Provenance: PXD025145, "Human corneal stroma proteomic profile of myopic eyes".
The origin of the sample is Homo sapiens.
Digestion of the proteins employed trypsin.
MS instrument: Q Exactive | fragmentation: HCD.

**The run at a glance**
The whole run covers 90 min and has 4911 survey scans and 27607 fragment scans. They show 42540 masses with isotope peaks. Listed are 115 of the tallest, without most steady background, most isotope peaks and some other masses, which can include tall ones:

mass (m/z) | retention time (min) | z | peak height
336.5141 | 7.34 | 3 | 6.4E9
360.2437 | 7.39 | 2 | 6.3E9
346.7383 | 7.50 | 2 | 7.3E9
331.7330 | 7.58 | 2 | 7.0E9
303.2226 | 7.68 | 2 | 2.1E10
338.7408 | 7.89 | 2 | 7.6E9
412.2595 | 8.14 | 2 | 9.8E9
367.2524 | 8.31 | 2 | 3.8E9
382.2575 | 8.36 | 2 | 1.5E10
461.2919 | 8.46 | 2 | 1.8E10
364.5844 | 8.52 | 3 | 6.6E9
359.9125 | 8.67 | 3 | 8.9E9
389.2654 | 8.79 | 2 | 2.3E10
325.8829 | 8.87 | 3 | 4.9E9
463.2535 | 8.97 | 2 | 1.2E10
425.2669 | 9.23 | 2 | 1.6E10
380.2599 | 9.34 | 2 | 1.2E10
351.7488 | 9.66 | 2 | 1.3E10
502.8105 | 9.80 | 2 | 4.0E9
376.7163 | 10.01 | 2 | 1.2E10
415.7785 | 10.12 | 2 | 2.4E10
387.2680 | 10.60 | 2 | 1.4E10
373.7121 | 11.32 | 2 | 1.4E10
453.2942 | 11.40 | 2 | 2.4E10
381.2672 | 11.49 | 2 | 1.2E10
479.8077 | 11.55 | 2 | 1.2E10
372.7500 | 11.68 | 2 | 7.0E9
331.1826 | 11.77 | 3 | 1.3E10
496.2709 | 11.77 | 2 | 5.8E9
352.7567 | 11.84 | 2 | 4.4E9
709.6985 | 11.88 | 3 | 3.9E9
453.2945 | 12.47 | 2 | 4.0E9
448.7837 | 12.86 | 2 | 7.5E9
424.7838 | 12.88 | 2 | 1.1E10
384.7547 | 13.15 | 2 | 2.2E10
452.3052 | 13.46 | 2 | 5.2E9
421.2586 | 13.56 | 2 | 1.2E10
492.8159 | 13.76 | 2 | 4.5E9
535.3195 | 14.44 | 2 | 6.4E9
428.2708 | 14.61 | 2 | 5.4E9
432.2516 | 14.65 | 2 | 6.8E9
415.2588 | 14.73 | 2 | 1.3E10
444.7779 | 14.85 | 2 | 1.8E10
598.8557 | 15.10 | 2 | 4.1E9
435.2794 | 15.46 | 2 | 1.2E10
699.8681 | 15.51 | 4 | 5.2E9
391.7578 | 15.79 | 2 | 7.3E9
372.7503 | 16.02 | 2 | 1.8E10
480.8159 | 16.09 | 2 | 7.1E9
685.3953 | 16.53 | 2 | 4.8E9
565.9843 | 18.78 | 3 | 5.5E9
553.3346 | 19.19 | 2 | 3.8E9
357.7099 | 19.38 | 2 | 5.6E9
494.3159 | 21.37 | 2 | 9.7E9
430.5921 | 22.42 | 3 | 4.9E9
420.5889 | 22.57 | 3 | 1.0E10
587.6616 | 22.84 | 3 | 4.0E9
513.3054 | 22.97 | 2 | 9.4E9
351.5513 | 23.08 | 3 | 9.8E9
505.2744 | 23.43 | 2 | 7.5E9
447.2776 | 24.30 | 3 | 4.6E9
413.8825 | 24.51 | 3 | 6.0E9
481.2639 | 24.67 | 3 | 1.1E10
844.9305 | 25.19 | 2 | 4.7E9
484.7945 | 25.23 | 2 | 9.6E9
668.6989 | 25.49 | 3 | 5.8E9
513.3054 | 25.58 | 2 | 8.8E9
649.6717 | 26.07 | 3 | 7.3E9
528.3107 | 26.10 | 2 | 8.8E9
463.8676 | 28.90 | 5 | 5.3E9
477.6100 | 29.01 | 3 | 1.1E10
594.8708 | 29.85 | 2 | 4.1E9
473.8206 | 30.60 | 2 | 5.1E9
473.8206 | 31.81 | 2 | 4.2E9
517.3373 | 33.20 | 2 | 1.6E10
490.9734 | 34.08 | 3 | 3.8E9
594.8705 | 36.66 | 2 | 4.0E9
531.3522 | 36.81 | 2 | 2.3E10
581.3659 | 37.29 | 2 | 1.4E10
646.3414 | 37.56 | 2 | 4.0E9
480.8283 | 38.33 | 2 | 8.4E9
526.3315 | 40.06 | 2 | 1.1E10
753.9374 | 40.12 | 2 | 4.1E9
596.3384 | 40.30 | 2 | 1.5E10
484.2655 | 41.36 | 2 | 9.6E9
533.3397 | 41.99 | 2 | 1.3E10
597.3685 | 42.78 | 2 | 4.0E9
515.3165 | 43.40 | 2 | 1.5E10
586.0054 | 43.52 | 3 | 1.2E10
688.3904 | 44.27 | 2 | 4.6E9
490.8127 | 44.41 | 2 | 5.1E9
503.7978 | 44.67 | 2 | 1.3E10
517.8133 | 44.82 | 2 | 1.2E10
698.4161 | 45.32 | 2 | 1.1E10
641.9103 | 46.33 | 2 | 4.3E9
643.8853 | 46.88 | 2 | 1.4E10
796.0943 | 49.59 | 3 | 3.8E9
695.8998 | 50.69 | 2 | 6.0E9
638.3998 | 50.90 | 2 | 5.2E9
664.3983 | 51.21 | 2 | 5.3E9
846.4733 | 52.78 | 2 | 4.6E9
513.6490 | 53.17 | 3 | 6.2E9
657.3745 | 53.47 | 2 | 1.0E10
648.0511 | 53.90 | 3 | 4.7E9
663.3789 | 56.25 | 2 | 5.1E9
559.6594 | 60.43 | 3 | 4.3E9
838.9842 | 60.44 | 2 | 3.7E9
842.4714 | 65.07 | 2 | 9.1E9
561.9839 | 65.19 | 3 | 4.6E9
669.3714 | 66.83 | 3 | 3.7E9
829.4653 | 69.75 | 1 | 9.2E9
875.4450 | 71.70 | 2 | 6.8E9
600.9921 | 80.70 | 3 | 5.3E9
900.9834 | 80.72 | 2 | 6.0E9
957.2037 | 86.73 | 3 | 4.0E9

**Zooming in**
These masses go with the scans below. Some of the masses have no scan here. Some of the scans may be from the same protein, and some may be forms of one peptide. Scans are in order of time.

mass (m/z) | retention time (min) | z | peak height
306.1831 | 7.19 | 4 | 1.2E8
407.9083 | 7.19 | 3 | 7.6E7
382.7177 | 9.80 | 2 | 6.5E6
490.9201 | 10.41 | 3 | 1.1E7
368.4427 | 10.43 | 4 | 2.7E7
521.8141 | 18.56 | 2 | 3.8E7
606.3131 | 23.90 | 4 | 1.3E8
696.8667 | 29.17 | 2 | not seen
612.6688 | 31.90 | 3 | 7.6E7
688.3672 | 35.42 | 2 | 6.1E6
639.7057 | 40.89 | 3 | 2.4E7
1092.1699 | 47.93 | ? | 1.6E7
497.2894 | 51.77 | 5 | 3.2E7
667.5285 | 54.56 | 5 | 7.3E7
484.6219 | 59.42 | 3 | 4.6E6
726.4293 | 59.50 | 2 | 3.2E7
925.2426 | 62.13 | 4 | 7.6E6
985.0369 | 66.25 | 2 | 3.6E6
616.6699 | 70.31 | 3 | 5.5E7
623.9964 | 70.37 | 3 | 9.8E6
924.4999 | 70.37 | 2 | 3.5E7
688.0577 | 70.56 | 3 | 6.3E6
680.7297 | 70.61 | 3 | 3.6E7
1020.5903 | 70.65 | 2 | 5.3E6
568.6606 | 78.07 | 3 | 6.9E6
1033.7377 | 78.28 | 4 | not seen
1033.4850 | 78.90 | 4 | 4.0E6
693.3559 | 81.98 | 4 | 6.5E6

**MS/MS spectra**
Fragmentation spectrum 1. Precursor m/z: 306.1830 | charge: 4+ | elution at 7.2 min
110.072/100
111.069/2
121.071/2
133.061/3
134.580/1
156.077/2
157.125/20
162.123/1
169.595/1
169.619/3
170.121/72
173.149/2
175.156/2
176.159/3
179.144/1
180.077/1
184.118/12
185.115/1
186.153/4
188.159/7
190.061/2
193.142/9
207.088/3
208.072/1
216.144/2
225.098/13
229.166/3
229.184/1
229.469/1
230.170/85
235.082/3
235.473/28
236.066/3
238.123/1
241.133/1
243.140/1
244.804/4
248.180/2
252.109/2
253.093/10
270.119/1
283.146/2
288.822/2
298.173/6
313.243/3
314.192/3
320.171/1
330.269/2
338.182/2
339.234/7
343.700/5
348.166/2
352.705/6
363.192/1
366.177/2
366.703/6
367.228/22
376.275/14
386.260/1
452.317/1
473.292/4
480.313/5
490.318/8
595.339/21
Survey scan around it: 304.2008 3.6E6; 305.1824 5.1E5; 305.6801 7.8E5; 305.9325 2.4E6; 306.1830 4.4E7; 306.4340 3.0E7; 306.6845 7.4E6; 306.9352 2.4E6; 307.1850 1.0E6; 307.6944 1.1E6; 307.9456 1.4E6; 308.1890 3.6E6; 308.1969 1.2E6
Peaks accounted for: nothing assigned
Candidate: unknown

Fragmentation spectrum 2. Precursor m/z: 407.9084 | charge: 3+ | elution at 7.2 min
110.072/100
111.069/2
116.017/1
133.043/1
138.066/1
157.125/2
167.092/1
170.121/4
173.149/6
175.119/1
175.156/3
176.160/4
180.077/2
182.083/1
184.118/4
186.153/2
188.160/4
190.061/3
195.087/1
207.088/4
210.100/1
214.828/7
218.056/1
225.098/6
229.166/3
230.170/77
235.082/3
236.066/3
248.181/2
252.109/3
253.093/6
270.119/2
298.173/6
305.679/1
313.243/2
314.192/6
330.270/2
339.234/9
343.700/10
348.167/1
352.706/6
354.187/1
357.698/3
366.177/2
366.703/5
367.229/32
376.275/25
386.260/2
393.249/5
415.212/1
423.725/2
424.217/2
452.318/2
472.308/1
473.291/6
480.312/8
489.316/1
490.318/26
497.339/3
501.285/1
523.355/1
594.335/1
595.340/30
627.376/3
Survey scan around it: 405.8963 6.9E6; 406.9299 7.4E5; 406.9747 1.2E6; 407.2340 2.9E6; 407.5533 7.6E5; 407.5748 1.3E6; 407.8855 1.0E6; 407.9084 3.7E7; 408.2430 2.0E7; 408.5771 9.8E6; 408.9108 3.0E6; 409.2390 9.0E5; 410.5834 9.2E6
Peaks accounted for: 110.072 = imm. H; 175.119 = y1; 184.118 = b1²⁺; 230.170 = intact tag; 298.173 = b3²⁺; 305.679 = y5-NH3²⁺; 314.192 = y5²⁺; 339.234 = a1; 367.229 = b1; 452.318 = a2; 480.312 = b2; 595.340 = b3; 627.376 = y5
Candidate: (tmt)-HLDQ(deam)IIPR
Estimated confidence: less likely
Source protein: Stalled ribosome sensor GCN1 (GCN1, Q92616), if the peptide is right

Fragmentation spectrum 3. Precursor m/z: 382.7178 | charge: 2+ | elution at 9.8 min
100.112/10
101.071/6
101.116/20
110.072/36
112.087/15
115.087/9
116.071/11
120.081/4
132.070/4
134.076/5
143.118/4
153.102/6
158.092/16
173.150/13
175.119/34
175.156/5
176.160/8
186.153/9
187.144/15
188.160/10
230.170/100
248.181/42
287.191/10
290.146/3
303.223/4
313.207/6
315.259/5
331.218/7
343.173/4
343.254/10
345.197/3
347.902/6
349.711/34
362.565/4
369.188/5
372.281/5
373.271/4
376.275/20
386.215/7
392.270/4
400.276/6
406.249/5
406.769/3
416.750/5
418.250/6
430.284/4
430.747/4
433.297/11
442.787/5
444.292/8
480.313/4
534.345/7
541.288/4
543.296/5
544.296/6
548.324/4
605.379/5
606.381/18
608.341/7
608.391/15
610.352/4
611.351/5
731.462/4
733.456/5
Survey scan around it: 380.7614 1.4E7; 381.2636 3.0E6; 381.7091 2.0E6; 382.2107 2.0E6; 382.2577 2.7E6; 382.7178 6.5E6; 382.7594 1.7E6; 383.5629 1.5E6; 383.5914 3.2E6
Peaks accounted for: nothing assigned
Candidate: not identified

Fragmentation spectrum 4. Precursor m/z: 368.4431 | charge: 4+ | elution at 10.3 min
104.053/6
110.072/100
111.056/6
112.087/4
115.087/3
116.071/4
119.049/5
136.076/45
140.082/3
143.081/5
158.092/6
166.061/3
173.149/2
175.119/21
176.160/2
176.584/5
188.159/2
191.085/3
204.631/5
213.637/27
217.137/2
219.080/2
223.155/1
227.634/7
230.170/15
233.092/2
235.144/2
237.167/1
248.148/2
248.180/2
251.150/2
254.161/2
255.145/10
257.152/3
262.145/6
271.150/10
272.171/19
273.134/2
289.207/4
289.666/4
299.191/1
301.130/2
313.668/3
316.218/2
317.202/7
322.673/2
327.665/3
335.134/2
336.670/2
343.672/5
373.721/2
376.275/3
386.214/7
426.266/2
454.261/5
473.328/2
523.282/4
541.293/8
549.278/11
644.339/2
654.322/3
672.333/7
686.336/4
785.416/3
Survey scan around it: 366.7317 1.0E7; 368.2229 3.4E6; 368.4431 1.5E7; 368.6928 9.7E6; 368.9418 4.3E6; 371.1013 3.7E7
Peaks accounted for: 104.053 = imm. M; 110.072 = imm. H; 112.087 = imm. R-NH3; 136.076 = imm. Y; 158.092 = y1-NH3; 175.119 = y1; 191.085 = int SM-CO; 219.080 = int SM; 223.155 = int IH-CO; 227.634 = b2²⁺; 230.170 = intact tag; 251.150 = int IH; 254.161 = y2-H2O; 255.145 = y2-NH3; 262.145 = b3-H2O²⁺; 271.150 = b3²⁺; 272.171 = y2; 273.134 = int HY-CO; 289.207 = a1; 301.130 = int HY; 317.202 = b1; 327.665 = b4-H2O²⁺; 336.670 = b4²⁺; 343.672 = y5²⁺; 386.214 = y3; 426.266 = a2; 454.261 = b2; 523.282 = b3-H2O; 541.293 = b3; 549.278 = y4; 644.339 = a4; 654.322 = b4-H2O; 672.333 = b4; 686.336 = y5; 785.416 = b5
Candidate: (tmt)-SHSMIHYNPR
Estimated confidence: almost certain
Source protein: Olfactomedin-like protein 1 (OLFML1, Q6UWY5)

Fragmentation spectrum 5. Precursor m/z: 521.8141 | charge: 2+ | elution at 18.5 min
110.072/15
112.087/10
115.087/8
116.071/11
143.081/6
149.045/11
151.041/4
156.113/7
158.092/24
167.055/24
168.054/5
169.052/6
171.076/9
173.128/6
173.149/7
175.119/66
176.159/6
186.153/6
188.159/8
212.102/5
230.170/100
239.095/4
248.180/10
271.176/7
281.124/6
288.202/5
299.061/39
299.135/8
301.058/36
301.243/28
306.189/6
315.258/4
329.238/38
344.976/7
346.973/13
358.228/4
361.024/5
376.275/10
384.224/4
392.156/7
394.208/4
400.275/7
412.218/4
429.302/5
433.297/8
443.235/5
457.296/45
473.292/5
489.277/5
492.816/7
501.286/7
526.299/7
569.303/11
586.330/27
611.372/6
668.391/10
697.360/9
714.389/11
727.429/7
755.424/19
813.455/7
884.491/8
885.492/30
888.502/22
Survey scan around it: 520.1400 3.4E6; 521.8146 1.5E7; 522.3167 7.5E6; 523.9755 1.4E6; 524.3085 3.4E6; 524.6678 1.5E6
Peaks accounted for: 112.087 = imm. R-NH3; 158.092 = y1-NH3; 175.119 = y1; 212.102 = int PGG; 230.170 = intact tag; 271.176 = y2-NH3; 288.202 = y2; 299.135 = int PGGS; 301.243 = a1; 329.238 = b1; 412.218 = int PGGSL; 429.302 = a2; 457.296 = b2; 489.277 = y5; 569.303 = y6-NH3; 586.330 = y6; 611.372 = b4; 668.391 = b5; 697.360 = y7-NH3; 714.389 = y7; 727.429 = a6; 755.424 = b6
Candidate: (tmt)-VQPGGSLR
Estimated confidence: almost certain
Source protein: Immunoglobulin heavy variable 3-23 (IGHV3-23, P01764) (or a close relative)

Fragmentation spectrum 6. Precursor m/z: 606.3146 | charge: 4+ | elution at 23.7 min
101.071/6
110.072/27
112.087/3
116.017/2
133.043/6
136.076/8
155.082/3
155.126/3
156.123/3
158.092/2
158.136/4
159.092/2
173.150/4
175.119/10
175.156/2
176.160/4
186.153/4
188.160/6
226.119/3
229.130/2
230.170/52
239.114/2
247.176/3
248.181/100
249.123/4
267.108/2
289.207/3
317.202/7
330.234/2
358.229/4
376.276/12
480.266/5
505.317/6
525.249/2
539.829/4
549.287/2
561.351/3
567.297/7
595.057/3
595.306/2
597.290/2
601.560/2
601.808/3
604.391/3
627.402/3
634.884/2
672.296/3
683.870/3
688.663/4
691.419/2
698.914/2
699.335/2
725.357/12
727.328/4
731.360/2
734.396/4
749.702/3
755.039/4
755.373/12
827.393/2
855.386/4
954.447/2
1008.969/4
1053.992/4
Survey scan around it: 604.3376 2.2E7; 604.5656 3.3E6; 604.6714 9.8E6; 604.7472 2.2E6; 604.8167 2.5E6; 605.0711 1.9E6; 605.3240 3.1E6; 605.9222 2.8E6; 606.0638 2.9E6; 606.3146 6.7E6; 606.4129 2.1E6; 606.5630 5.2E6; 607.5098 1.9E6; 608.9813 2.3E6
Peaks accounted for: nothing assigned
Candidate: not identified

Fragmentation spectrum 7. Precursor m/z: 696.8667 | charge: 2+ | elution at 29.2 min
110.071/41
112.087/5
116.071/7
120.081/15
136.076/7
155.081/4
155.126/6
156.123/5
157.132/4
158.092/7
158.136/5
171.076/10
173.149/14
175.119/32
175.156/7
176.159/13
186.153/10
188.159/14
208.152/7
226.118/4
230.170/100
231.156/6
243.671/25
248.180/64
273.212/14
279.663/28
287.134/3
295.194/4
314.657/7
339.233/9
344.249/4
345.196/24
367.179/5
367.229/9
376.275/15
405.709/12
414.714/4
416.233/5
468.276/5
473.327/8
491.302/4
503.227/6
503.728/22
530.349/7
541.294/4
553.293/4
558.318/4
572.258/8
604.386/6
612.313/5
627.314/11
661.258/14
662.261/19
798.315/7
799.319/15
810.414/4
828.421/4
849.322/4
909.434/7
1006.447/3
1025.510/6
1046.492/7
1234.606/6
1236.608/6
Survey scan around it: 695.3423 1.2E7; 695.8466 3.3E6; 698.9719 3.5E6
Peaks accounted for: 110.071 = imm. H; 112.087 = imm. R-NH3; 120.081 = imm. F; 158.092 = y1-NH3; 175.119 = y1; 230.170 = intact tag; 287.134 = y2-NH3; 339.233 = a1; 367.229 = b1; 405.709 = b5-H2O²⁺; 414.714 = b5²⁺; 468.276 = b2; 810.414 = b5-H2O; 828.421 = b5; 1025.510 = y8
Candidate: (tmt)-HTC(cam)VTFLER as its M+1 isotope
Estimated confidence: less likely
Lower-ranked matches: (tmt)-HTC(cam)VTFIER as its M+1 isotope, less likely
Mass alone cannot separate the I and L versions.
Source protein: Bone morphogenetic protein 1 (BMP1, P13497) (or a close relative), if the peptide is right

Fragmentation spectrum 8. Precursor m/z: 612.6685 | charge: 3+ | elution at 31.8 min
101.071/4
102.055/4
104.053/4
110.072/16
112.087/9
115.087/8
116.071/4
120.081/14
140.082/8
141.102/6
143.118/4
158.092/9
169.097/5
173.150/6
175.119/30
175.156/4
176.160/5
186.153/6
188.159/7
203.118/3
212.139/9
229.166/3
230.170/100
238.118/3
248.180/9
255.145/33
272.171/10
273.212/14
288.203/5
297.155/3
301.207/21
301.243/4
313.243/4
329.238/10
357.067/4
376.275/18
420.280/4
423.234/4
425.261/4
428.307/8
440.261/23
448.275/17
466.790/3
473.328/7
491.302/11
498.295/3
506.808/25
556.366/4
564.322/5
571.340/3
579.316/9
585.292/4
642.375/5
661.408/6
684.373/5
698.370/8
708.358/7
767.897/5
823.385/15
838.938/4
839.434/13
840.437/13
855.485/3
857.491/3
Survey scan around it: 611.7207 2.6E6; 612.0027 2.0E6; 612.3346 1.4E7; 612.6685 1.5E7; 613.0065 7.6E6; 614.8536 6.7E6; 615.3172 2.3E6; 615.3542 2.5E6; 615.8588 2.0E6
Peaks accounted for: 102.055 = imm. E; 104.053 = imm. M; 112.087 = imm. R-NH3; 120.081 = imm. F; 141.102 = int PA-CO; 158.092 = y1-NH3; 169.097 = int PA; 175.119 = y1; 230.170 = intact tag; 255.145 = y2-NH3; 272.171 = y2; 273.212 = a1; 301.207 = b1; 420.280 = a2; 423.234 = y4-NH3; 440.261 = y4; 448.275 = b2; 498.295 = y7-NH3²⁺; 506.808 = y7²⁺; 556.366 = int TK(tmt)P; 564.322 = y8²⁺; 579.316 = b3; 698.370 = b8²⁺; 708.358 = b4; 767.897 = y11²⁺; 823.385 = b5
Candidate: (tmt)-AFMEDNTK(tmt)PAPR as its M+1 isotope
Estimated confidence: almost certain
Source protein: Olfactomedin-like protein 1 (OLFML1, Q6UWY5)

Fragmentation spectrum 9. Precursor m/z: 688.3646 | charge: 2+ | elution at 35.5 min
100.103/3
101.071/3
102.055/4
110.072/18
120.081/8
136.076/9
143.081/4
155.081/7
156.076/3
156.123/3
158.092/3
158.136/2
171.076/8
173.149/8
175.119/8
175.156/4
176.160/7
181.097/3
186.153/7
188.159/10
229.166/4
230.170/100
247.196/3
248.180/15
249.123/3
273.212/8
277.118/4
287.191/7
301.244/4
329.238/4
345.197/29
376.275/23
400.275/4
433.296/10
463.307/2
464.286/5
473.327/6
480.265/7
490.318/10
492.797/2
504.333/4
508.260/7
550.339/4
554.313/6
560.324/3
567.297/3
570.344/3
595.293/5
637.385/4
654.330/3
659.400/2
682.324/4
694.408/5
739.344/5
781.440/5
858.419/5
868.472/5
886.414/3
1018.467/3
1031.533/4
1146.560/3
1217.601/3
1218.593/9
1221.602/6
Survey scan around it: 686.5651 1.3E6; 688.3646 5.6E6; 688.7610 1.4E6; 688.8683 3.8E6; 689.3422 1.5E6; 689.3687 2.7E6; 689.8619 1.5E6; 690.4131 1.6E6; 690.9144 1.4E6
Peaks accounted for: 120.081 = imm. F; 136.076 = imm. Y; 230.170 = intact tag; 345.197 = b1; 376.275 = y1; 433.296 = y2; 480.265 = a2; 490.318 = y3; 508.260 = b2; 567.297 = a3; 595.293 = b3; 637.385 = y4; 654.330 = a4; 682.324 = b4; 694.408 = y5; 739.344 = b5; 781.440 = y6; 858.419 = a6; 868.472 = y7; 886.414 = b6; 1031.533 = y8
Candidate: (tmt)-DYSSGFGGK(tmt)
Estimated confidence: almost certain
Source protein: Src substrate cortactin (CTTN, Q14247)

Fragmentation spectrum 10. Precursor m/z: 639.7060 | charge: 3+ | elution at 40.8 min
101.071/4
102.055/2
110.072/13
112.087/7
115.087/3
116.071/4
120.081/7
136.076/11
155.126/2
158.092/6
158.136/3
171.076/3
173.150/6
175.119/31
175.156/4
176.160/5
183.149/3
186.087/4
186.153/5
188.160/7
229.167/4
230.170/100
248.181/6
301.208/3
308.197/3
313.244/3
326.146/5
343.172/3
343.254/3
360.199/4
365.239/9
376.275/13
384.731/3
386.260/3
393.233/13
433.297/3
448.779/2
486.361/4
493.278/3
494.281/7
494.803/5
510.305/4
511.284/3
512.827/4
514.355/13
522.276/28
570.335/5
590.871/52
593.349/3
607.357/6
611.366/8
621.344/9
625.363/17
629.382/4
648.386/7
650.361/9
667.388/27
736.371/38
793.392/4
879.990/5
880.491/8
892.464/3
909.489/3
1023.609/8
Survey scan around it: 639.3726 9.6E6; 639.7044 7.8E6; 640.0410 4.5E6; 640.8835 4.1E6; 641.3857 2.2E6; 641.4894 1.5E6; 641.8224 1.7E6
Peaks accounted for: 101.071 = imm. Q; 102.055 = imm. E; 112.087 = imm. R-NH3; 136.076 = imm. Y; 158.092 = y1-NH3; 175.119 = y1; 186.087 = int GQ; 230.170 = intact tag; 308.197 = int PPI; 343.172 = y3-NH3; 360.199 = y3; 365.239 = a1; 393.233 = b1; 493.278 = int PPIGQ; 494.281 = a2; 512.827 = y7²⁺; 514.355 = int GVK(tmt); 522.276 = b2; 570.335 = y5; 590.871 = y9²⁺; 593.349 = a3; 621.344 = b3; 625.363 = b7²⁺; 629.382 = int N(deam)GVK(tmt); 648.386 = y10²⁺; 650.361 = y6-NH3; 667.388 = y6; 736.371 = b4; 793.392 = b5; 892.464 = b6
Candidate: (tmt)-YEVN(deam)GVK(tmt)PPIGQR as its M+1 isotope
Estimated confidence: highly likely
Source protein: Bone morphogenetic protein 1 (BMP1, P13497)

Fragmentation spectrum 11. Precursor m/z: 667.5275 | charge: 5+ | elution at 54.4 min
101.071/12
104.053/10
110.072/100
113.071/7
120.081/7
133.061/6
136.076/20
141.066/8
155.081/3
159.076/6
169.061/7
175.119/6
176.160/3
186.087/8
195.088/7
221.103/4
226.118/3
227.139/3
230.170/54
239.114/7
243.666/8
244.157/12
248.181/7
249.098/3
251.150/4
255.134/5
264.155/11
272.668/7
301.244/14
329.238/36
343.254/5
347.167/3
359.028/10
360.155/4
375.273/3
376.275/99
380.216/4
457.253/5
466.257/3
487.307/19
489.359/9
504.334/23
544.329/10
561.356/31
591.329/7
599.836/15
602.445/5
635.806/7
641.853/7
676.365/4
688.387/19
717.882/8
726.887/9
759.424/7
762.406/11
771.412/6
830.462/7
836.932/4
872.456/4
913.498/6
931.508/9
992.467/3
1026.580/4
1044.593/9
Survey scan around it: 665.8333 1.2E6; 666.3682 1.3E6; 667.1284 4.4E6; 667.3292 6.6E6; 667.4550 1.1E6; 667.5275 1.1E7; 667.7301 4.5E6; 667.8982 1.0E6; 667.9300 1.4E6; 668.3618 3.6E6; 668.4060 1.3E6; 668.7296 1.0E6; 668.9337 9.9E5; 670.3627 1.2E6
Peaks accounted for: nothing assigned
Candidate: unknown

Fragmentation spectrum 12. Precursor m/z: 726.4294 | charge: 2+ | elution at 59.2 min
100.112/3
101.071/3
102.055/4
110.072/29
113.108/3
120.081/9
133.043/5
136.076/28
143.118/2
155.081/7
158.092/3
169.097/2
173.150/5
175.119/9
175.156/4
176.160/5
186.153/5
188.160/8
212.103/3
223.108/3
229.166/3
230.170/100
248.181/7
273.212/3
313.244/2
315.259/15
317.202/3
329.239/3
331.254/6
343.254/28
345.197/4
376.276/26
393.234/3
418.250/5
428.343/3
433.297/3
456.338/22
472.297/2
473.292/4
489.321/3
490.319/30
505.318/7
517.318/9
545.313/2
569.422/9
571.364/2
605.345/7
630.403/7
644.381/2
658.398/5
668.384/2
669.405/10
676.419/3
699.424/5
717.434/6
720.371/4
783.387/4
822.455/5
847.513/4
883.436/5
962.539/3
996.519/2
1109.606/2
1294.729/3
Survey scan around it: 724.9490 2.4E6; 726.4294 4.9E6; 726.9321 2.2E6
Peaks accounted for: 136.076 = imm. Y; 230.170 = intact tag; 315.259 = a1; 343.254 = b1; 376.276 = y1; 428.343 = a2; 456.338 = b2; 473.292 = y2-NH3; 490.319 = y2; 569.422 = b3; 605.345 = y3; 720.371 = y4; 847.513 = b5; 883.436 = y5; 962.539 = b6; 996.519 = y6; 1109.606 = y7
Candidate: (tmt)-LLIYDN(deam)NK(tmt)
Estimated confidence: almost certain
Source protein: Immunoglobulin lambda variable 1-51 (IGLV1-51, P01701)

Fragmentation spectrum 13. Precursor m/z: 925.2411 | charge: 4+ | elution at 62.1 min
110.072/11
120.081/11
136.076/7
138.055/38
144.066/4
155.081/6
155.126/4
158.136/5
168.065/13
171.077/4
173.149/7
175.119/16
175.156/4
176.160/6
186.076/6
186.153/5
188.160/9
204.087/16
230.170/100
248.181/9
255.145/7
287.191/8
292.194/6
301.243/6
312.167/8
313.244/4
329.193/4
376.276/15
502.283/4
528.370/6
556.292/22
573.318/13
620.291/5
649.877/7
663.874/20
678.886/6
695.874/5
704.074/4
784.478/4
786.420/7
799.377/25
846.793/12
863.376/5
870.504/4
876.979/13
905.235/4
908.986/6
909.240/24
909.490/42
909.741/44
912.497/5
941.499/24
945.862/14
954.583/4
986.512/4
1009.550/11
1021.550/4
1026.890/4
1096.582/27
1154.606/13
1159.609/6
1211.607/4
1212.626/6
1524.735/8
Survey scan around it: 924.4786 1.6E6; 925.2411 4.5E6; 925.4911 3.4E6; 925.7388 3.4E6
Peaks accounted for: 175.119 = y1; 230.170 = intact tag; 255.145 = y2-NH3; 287.191 = b1; 312.167 = y3-NH3; 329.193 = y3; 528.370 = int GLK(tmt); 556.292 = y5-NH3; 573.318 = y5; 620.291 = b4; 695.874 = b9²⁺; 784.478 = int PTIDK(tmt); 799.377 = b6-CH4SO; 863.376 = b6; 908.986 = b13²⁺; 909.240 = parent-CH4SO⁴⁺; 909.490 = parent-CH4SO⁴⁺ 13C; 909.741 = parent-CH4SO⁴⁺ 13C2; 912.497 = y8; 941.499 = y15²⁺; 945.862 = y22³⁺; 1009.550 = y9; 1026.890 = y24³⁺; 1096.582 = y10; 1154.606 = y19²⁺; 1211.607 = y11; 1524.735 = y14
Candidate: (tmt)-GM(ox)ADQDGLK(tmt)PTIDK(tmt)PSEDSPPLEMLGPR
Estimated confidence: highly likely
Source protein: Inter-alpha-trypsin inhibitor heavy chain H1 (ITIH1, P19827)

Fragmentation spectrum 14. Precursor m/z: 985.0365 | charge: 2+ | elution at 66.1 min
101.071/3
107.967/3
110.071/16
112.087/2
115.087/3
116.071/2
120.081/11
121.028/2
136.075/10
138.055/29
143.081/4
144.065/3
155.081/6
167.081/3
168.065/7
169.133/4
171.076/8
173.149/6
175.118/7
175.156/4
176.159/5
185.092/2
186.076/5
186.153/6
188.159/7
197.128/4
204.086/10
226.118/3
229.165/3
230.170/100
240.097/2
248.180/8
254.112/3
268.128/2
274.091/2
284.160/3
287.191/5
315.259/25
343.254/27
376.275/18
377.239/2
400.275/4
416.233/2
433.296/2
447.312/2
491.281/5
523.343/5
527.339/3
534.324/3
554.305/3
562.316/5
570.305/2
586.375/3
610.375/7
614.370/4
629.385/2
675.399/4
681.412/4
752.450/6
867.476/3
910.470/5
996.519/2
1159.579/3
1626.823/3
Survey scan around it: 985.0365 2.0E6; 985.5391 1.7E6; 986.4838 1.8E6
Peaks accounted for: 120.081 = imm. F; 136.075 = imm. Y; 230.170 = intact tag; 284.160 = int SPV; 315.259 = a1; 343.254 = b1; 376.275 = y1; 523.343 = y2; 527.339 = b3; 586.375 = a4; 610.375 = y3; 614.370 = b4; 681.412 = y4; 752.450 = y5; 867.476 = y6; 996.519 = y7; 1159.579 = y8; 1626.823 = y13
Candidate: (tmt)-LPSSPVYEDAASFK(tmt)
Estimated confidence: almost certain
Source protein: Src substrate cortactin (CTTN, Q14247)

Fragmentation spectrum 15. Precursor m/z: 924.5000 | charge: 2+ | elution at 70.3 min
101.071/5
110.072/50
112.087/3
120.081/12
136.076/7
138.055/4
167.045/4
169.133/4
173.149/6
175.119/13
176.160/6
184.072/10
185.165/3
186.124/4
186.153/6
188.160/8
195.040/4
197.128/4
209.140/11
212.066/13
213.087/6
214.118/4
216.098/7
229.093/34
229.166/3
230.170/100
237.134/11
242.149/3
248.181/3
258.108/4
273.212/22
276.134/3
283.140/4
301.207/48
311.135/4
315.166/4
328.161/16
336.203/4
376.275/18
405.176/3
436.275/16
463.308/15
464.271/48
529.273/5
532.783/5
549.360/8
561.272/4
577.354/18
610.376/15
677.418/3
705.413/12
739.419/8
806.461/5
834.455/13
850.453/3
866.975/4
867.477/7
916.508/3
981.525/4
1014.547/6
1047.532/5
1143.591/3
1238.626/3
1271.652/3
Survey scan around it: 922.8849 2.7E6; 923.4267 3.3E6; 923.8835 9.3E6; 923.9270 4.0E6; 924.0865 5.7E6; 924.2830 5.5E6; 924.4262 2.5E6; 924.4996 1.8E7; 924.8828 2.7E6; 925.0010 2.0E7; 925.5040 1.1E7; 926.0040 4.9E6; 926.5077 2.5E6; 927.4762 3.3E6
Peaks accounted for: 101.071 = imm. Q; 120.081 = imm. F; 136.076 = imm. Y; 230.170 = intact tag; 242.149 = int IQ; 258.108 = int QE; 273.212 = a1; 276.134 = int FQ; 301.207 = b1; 376.275 = y1; 405.176 = int QEF; 436.275 = a2; 463.308 = y2; 464.271 = b2; 549.360 = a3; 577.354 = b3; 610.376 = y3; 677.418 = a4; 705.413 = b4; 739.419 = y4; 806.461 = a5; 834.455 = b5; 850.453 = y5-NH3; 867.477 = y5; 981.525 = b6; 1014.547 = y6; 1143.591 = y7; 1238.626 = b8; 1271.652 = y8
Candidate: (tmt)-AYIQEFQEFSK(tmt)
Estimated confidence: almost certain
Source protein: Olfactomedin-like protein 1 (OLFML1, Q6UWY5)

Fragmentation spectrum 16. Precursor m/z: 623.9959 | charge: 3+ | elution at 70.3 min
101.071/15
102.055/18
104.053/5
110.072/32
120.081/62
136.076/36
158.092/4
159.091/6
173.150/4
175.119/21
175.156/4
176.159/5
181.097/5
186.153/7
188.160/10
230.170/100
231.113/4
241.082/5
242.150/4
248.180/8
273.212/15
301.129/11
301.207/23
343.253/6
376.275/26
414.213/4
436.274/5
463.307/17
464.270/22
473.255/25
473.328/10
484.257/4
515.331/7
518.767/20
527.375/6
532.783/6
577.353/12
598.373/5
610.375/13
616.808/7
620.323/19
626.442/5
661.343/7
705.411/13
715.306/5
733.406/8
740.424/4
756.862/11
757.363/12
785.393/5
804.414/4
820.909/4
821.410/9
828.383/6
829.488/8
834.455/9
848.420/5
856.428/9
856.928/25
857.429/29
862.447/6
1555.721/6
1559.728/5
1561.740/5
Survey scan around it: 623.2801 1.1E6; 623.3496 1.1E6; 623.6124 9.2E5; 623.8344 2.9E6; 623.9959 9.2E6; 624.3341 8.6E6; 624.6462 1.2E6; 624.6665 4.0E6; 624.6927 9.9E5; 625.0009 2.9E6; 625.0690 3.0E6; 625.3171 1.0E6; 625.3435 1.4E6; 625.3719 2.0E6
Compared with scan 15, this peptide measures about 21.98 Da heavier. The peaks in common include that scan's b1, b2, b3, b4, b5, y1, y2 and y3.
Peaks accounted for: 101.071 = imm. Q; 102.055 = imm. E; 120.081 = imm. F; 136.076 = imm. Y; 230.170 = intact tag; 273.212 = a1; 301.207 = b1; 376.275 = y1; 436.274 = a2; 463.307 = y2; 464.270 = b2; 518.767 = y6²⁺; 577.353 = b3; 610.375 = y3; 705.411 = b4; 785.393 = y10²⁺; 834.455 = b5
Candidate: (tmt)-AYIQEFQEFSK(tmt) with a sodium ion in place of a proton (+21.982 Da) (unlocalised)
Estimated confidence: highly likely
Source protein: Olfactomedin-like protein 1 (OLFML1, Q6UWY5)

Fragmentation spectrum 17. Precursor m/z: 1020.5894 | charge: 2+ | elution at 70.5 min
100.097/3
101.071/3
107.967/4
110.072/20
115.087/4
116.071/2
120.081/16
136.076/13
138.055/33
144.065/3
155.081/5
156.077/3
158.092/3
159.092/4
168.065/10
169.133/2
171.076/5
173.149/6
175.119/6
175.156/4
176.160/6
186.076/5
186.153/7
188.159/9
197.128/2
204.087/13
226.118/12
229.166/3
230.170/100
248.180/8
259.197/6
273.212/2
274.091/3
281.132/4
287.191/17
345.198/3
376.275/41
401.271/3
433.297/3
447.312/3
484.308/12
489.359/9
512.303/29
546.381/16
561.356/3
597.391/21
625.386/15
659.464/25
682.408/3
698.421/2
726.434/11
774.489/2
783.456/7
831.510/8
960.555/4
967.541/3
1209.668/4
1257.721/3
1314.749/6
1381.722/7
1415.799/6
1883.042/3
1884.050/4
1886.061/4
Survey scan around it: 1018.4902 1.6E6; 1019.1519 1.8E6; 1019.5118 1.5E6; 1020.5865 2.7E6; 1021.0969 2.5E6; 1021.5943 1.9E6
Peaks accounted for: 101.071 = imm. Q; 230.170 = intact tag; 259.197 = a1; 287.191 = b1; 376.275 = y1; 484.308 = a3; 489.359 = y2; 512.303 = b3; 546.381 = y3; 597.391 = a4; 625.386 = b4; 659.464 = y4; 726.434 = b5; 774.489 = y5; 783.456 = b6; 831.510 = y6; 960.555 = y7; 967.541 = b8; 1209.668 = b10; 1257.721 = y10; 1314.749 = y11; 1381.722 = b12; 1415.799 = y12
Candidate: (tmt)-GPQITGPSLEGDLGLK(tmt)
Estimated confidence: almost certain
Source protein: Neuroblast differentiation-associated protein AHNAK (AHNAK, Q09666)

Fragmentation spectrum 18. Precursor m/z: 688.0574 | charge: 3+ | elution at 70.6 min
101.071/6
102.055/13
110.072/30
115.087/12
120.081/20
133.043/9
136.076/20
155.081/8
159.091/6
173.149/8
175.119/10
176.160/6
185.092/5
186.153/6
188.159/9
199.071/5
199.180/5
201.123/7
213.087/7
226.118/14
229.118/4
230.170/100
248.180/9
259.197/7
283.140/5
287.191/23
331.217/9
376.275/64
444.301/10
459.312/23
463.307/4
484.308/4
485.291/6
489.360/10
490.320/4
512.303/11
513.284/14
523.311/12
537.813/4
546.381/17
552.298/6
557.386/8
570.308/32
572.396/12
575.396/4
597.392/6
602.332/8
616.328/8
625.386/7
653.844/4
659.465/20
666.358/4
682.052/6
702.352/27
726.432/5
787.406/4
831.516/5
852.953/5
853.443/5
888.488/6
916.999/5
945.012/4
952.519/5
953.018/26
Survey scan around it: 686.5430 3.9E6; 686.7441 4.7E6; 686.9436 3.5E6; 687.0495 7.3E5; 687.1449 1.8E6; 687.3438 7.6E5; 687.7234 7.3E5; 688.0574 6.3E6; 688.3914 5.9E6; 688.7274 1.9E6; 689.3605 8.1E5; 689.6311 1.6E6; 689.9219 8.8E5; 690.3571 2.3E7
Relative to scan 17, the neutral mass is about 21.99 Da heavier. Recurring here: scan 17's b3, b4, b5, y1, y2, y3, y4 and y6.
Peaks accounted for: 101.071 = imm. Q; 230.170 = intact tag; 259.197 = a1; 287.191 = b1; 376.275 = y1; 484.308 = a3; 489.360 = y2; 512.303 = b3; 546.381 = y3; 597.392 = a4; 625.386 = b4; 659.465 = y4; 682.052 = parent-H2O³⁺; 726.432 = b5; 831.516 = y6; 888.488 = y15²⁺
Candidate: (tmt)-GPQITGPSLEGDLGLK(tmt) + a sodium ion in place of a proton (+21.982 Da) (site open)
Estimated confidence: highly likely
Source protein: Neuroblast differentiation-associated protein AHNAK (AHNAK, Q09666)

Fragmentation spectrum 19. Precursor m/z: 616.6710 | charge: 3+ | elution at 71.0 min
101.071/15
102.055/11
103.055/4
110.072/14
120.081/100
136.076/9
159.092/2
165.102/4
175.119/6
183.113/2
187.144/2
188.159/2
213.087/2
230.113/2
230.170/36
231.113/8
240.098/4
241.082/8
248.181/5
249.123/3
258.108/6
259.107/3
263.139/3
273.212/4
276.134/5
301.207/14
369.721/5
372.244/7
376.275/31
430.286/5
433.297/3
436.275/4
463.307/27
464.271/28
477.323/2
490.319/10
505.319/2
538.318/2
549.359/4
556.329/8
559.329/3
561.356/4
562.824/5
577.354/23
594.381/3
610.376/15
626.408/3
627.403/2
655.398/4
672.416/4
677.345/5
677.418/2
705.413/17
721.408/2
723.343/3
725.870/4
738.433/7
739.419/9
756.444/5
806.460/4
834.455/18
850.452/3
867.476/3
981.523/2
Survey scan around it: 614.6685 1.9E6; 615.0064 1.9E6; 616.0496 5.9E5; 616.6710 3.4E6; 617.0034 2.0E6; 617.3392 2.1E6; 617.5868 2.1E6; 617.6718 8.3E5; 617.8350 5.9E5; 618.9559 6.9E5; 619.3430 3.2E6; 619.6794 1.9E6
The same neutral mass as scan 15, in a different charge state. Recurring here: that scan's b4, b5, b6, y1, y2, y3, y4 and y5.
Peaks accounted for: 101.071 = imm. Q; 102.055 = imm. E; 120.081 = imm. F; 136.076 = imm. Y; 230.113 = int QE-CO; 230.170 = intact tag; 240.098 = int QE-H2O; 258.108 = int QE; 273.212 = a1; 276.134 = int FQ; 301.207 = b1; 376.275 = y1; 436.275 = a2; 463.307 = y2; 464.271 = b2; 549.359 = a3; 577.354 = b3; 610.376 = y3; 677.418 = a4; 705.413 = b4; 721.408 = y4-H2O; 739.419 = y4; 806.460 = a5; 834.455 = b5; 850.452 = y5-NH3; 867.476 = y5; 981.523 = b6
Candidate: (tmt)-AYIQEFQEFSK(tmt)
Estimated confidence: almost certain
Source protein: Olfactomedin-like protein 1 (OLFML1, Q6UWY5)

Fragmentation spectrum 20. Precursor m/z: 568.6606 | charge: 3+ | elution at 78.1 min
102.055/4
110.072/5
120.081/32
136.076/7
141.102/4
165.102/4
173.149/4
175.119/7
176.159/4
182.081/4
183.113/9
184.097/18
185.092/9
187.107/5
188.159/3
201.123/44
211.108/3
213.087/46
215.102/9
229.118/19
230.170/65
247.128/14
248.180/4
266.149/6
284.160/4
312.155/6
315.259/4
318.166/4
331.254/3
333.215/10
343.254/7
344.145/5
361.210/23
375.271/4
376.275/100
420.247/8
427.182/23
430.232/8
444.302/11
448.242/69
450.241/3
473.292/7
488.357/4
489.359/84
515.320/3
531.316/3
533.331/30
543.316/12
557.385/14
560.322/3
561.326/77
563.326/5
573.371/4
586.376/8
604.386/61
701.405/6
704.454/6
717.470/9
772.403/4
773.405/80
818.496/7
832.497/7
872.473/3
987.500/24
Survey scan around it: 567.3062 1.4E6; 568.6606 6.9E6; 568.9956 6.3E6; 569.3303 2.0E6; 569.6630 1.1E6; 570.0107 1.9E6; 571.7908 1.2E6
Peaks accounted for: 183.113 = int SL-H2O; 185.092 = int PD-CO; 187.107 = int DV-CO; 201.123 = int SL; 213.087 = int PD; 215.102 = int DV; 229.118 = int DL; 230.170 = intact tag; 312.155 = int PDV; 333.215 = a1; 344.145 = int DLD; 361.210 = b1; 376.275 = y1; 420.247 = a2; 427.182 = int PDVD; 430.232 = b2-H2O; 448.242 = b2; 489.359 = y2; 533.331 = a3; 543.316 = b3-H2O; 561.326 = b3; 563.326 = y8-H2O²⁺; 586.376 = y3-H2O; 604.386 = y3; 717.470 = y4; 773.405 = b5; 832.497 = y5; 872.473 = b6; 987.500 = b7
Candidate: (tmt)-MSLPDVDLDLK(tmt)
Estimated confidence: almost certain
Source protein: Neuroblast differentiation-associated protein AHNAK (AHNAK, Q09666)

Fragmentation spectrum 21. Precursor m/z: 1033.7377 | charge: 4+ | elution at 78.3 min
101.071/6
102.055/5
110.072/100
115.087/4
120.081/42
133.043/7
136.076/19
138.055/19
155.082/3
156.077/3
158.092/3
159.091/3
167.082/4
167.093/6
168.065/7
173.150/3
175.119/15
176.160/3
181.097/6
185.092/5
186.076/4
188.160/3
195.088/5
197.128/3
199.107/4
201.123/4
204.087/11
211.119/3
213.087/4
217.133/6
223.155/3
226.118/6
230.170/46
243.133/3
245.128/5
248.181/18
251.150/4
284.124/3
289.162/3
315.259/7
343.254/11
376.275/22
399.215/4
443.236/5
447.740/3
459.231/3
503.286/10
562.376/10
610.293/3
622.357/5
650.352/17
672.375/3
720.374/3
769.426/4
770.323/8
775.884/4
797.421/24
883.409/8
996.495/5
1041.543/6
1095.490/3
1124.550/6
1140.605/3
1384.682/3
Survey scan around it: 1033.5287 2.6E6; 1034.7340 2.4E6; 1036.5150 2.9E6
Peaks accounted for: 101.071 = imm. Q; 102.055 = imm. E; 110.072 = imm. H; 120.081 = imm. F; 133.043 = imm. C(cam); 136.076 = imm. Y; 158.092 = y1-NH3; 167.093 = int GH-CO; 175.119 = y1; 195.088 = int GH; 201.123 = int TV; 217.133 = int FP-CO; 223.155 = int HL-CO; 230.170 = intact tag; 243.133 = int LE; 245.128 = int FP; 251.150 = int HL; 315.259 = a1; 343.254 = b1; 503.286 = b2; 610.293 = y5; 622.357 = a3; 650.352 = b3; 769.426 = a4; 770.323 = y6; 797.421 = b4; 883.409 = y7; 996.495 = y8; 1041.543 = b6; 1124.550 = y9; 1140.605 = b7; 1384.682 = b9
Candidate: (tmt)-LC(cam)FFPFVEN(deam)GHSESSGQTHLEGDTVQIIC(cam)NTGYR as its M+2 isotope
Estimated confidence: highly likely
Source protein: Complement factor H-related protein 1 (CFHR1, Q03591) (or a close relative)

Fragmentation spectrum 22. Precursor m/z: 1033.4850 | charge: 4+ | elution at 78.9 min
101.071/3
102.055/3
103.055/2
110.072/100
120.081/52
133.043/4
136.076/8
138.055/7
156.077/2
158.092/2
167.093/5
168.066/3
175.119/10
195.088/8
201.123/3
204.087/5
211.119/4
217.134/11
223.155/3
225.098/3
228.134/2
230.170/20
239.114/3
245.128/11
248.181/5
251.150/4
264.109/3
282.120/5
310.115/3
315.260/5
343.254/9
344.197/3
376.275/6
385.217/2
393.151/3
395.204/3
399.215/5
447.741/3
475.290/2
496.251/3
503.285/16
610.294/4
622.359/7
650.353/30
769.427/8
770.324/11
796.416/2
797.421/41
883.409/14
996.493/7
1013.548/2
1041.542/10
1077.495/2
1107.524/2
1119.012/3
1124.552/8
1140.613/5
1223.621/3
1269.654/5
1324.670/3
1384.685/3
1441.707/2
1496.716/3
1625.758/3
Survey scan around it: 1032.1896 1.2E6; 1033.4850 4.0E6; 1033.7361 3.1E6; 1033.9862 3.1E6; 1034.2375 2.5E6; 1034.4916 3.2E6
Peaks accounted for: 101.071 = imm. Q; 102.055 = imm. E; 110.072 = imm. H; 120.081 = imm. F; 133.043 = imm. C(cam); 136.076 = imm. Y; 158.092 = y1-NH3; 167.093 = int GH-CO; 175.119 = y1; 195.088 = int GH; 201.123 = int TV; 211.119 = int TH-CO; 217.134 = int FP-CO; 223.155 = int HL-CO; 225.098 = int HS; 228.134 = int VQ; 230.170 = intact tag; 239.114 = int TH; 245.128 = int FP; 251.150 = int HL; 264.109 = int GHS-H2O; 282.120 = int GHS; 310.115 = int N(deam)GH; 315.260 = a1; 343.254 = b1; 344.197 = int PFV; 395.204 = y3; 475.290 = a2; 496.251 = y4; 503.285 = b2; 610.294 = y5; 622.359 = a3; 650.353 = b3; 769.427 = a4; 770.324 = y6; 797.421 = b4; 883.409 = y7; 996.493 = y8; 1013.548 = a6; 1041.542 = b6; 1077.495 = b17²⁺; 1107.524 = y9-NH3; 1119.012 = b18-H2O²⁺; 1124.552 = y9; 1140.613 = b7; 1223.621 = y10; 1269.654 = b8; 1324.670 = y11; 1384.685 = b9; 1441.707 = b10; 1496.716 = y13; 1625.758 = y14
Candidate: (tmt)-LC(cam)FFPFVEN(deam)GHSESSGQTHLEGDTVQIIC(cam)NTGYR as its M+1 isotope
Estimated confidence: highly likely
Source protein: Complement factor H-related protein 1 (CFHR1, Q03591) (or a close relative)

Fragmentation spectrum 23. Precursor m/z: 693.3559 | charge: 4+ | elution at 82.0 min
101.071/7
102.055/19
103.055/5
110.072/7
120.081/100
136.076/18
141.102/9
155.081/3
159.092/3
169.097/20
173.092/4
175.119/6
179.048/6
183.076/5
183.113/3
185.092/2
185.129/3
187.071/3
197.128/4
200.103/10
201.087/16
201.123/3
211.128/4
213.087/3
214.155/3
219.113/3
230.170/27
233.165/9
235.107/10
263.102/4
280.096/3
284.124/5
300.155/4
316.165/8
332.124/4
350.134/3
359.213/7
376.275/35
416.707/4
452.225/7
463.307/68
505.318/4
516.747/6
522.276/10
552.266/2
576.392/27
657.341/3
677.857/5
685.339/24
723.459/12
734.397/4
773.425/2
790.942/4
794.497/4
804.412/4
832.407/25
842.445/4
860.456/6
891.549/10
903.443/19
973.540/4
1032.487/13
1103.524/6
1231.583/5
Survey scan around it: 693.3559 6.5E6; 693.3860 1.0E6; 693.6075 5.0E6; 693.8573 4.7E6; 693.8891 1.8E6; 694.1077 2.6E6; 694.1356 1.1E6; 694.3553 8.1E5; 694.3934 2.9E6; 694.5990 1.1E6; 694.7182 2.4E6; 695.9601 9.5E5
Peaks accounted for: 101.071 = imm. Q; 102.055 = imm. E; 120.081 = imm. F; 136.076 = imm. Y; 141.102 = int PA-CO; 169.097 = int PA; 173.092 = int AE-CO; 183.076 = int AE-H2O; 183.113 = int IS-H2O; 185.092 = int DP-CO; 185.129 = int IA; 187.071 = int AD; 200.103 = int AQ; 201.087 = int AE; 201.123 = int IS; 213.087 = int DP; 219.113 = int FA; 230.170 = intact tag; 235.107 = int FS; 263.102 = int DF; 284.124 = int DPA; 300.155 = int IAD; 316.165 = int PAF; 332.124 = int DFS-H2O; 350.134 = int DFS; 359.213 = b1; 376.275 = y1; 463.307 = y2; 522.276 = b2; 576.392 = y3; 657.341 = a3; 685.339 = b3; 723.459 = y4; 794.497 = y5; 804.412 = a4; 832.407 = b4; 891.549 = y6; 903.443 = b5; 1032.487 = b6; 1103.524 = b7; 1231.583 = b8
Candidate: (tmt)-EYYFAEAQIADFSDPAFISK(tmt)
Estimated confidence: almost certain
Source protein: Heparin cofactor 2 (SERPIND1, P05546)

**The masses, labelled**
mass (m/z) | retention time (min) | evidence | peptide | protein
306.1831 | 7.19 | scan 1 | not assigned | -
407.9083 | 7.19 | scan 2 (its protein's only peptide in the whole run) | (tmt)-HLDQ(deam)IIPR (only a guess) | GCN1, if the peptide is right (rests on one peptide)
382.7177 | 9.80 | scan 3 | not assigned | -
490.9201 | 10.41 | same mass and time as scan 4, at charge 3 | (tmt)-SHSMIHYNPR | OLFML1
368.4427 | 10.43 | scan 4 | (tmt)-SHSMIHYNPR | OLFML1
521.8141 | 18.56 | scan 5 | (tmt)-VQPGGSLR | IGHV3-23 (or a close relative)
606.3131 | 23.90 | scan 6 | not assigned | -
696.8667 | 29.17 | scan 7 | (tmt)-HTC(cam)VTFLER as its M+1 isotope (only a guess) | BMP1 (or a close relative), if the peptide is right
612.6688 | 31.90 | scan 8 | (tmt)-AFMEDNTK(tmt)PAPR as its M+1 isotope | OLFML1
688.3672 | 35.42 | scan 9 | (tmt)-DYSSGFGGK(tmt) | CTTN
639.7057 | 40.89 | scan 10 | (tmt)-YEVN(deam)GVK(tmt)PPIGQR as its M+1 isotope | BMP1
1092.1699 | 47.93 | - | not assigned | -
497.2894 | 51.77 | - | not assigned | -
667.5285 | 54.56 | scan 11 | not assigned | -
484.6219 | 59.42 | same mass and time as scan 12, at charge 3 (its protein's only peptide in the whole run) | (tmt)-LLIYDN(deam)NK(tmt) | IGLV1-51 (rests on one peptide)
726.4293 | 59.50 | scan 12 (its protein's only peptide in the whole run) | (tmt)-LLIYDN(deam)NK(tmt) | IGLV1-51 (rests on one peptide)
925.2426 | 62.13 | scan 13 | (tmt)-GM(ox)ADQDGLK(tmt)PTIDK(tmt)PSEDSPPLEMLGPR | ITIH1
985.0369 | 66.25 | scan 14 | (tmt)-LPSSPVYEDAASFK(tmt) | CTTN
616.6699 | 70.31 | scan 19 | (tmt)-AYIQEFQEFSK(tmt) | OLFML1
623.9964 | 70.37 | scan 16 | (tmt)-AYIQEFQEFSK(tmt) plus a sodium ion in place of a proton (+21.982 Da), site not determined | OLFML1
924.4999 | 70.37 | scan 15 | (tmt)-AYIQEFQEFSK(tmt) | OLFML1
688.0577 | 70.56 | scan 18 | (tmt)-GPQITGPSLEGDLGLK(tmt) with a sodium ion in place of a proton (+21.982 Da) (unlocalised) | AHNAK
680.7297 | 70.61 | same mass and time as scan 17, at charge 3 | (tmt)-GPQITGPSLEGDLGLK(tmt) | AHNAK
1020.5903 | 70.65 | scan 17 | (tmt)-GPQITGPSLEGDLGLK(tmt) | AHNAK
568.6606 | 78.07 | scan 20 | (tmt)-MSLPDVDLDLK(tmt) | AHNAK
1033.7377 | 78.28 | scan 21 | (tmt)-LC(cam)FFPFVEN(deam)GHSESSGQTHLEGDTVQIIC(cam)NTGYR as its M+2 isotope | CFHR1 (or a close relative)
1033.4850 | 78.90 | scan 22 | (tmt)-LC(cam)FFPFVEN(deam)GHSESSGQTHLEGDTVQIIC(cam)NTGYR as its M+1 isotope | CFHR1 (or a close relative)
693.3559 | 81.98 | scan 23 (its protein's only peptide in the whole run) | (tmt)-EYYFAEAQIADFSDPAFISK(tmt) | SERPIND1 (rests on one peptide)

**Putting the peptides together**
- Scans 4, 8, 15, 16 and 19: 3 peptides of Olfactomedin-like protein 1 (OLFML1, Q6UWY5). These scans cover residues 55-65, 194-205 and 367-376 of its 402 residues.
- Scans 9 and 14: 2 peptides of Src substrate cortactin (CTTN, Q14247). These scans cover residues 153-161 and 415-428 of its 550 residues.
- Scans 17, 18 and 20: 2 peptides of Neuroblast differentiation-associated protein AHNAK (AHNAK, Q09666). These scans cover residues 372-387 and 1067-1077 of its 5890 residues.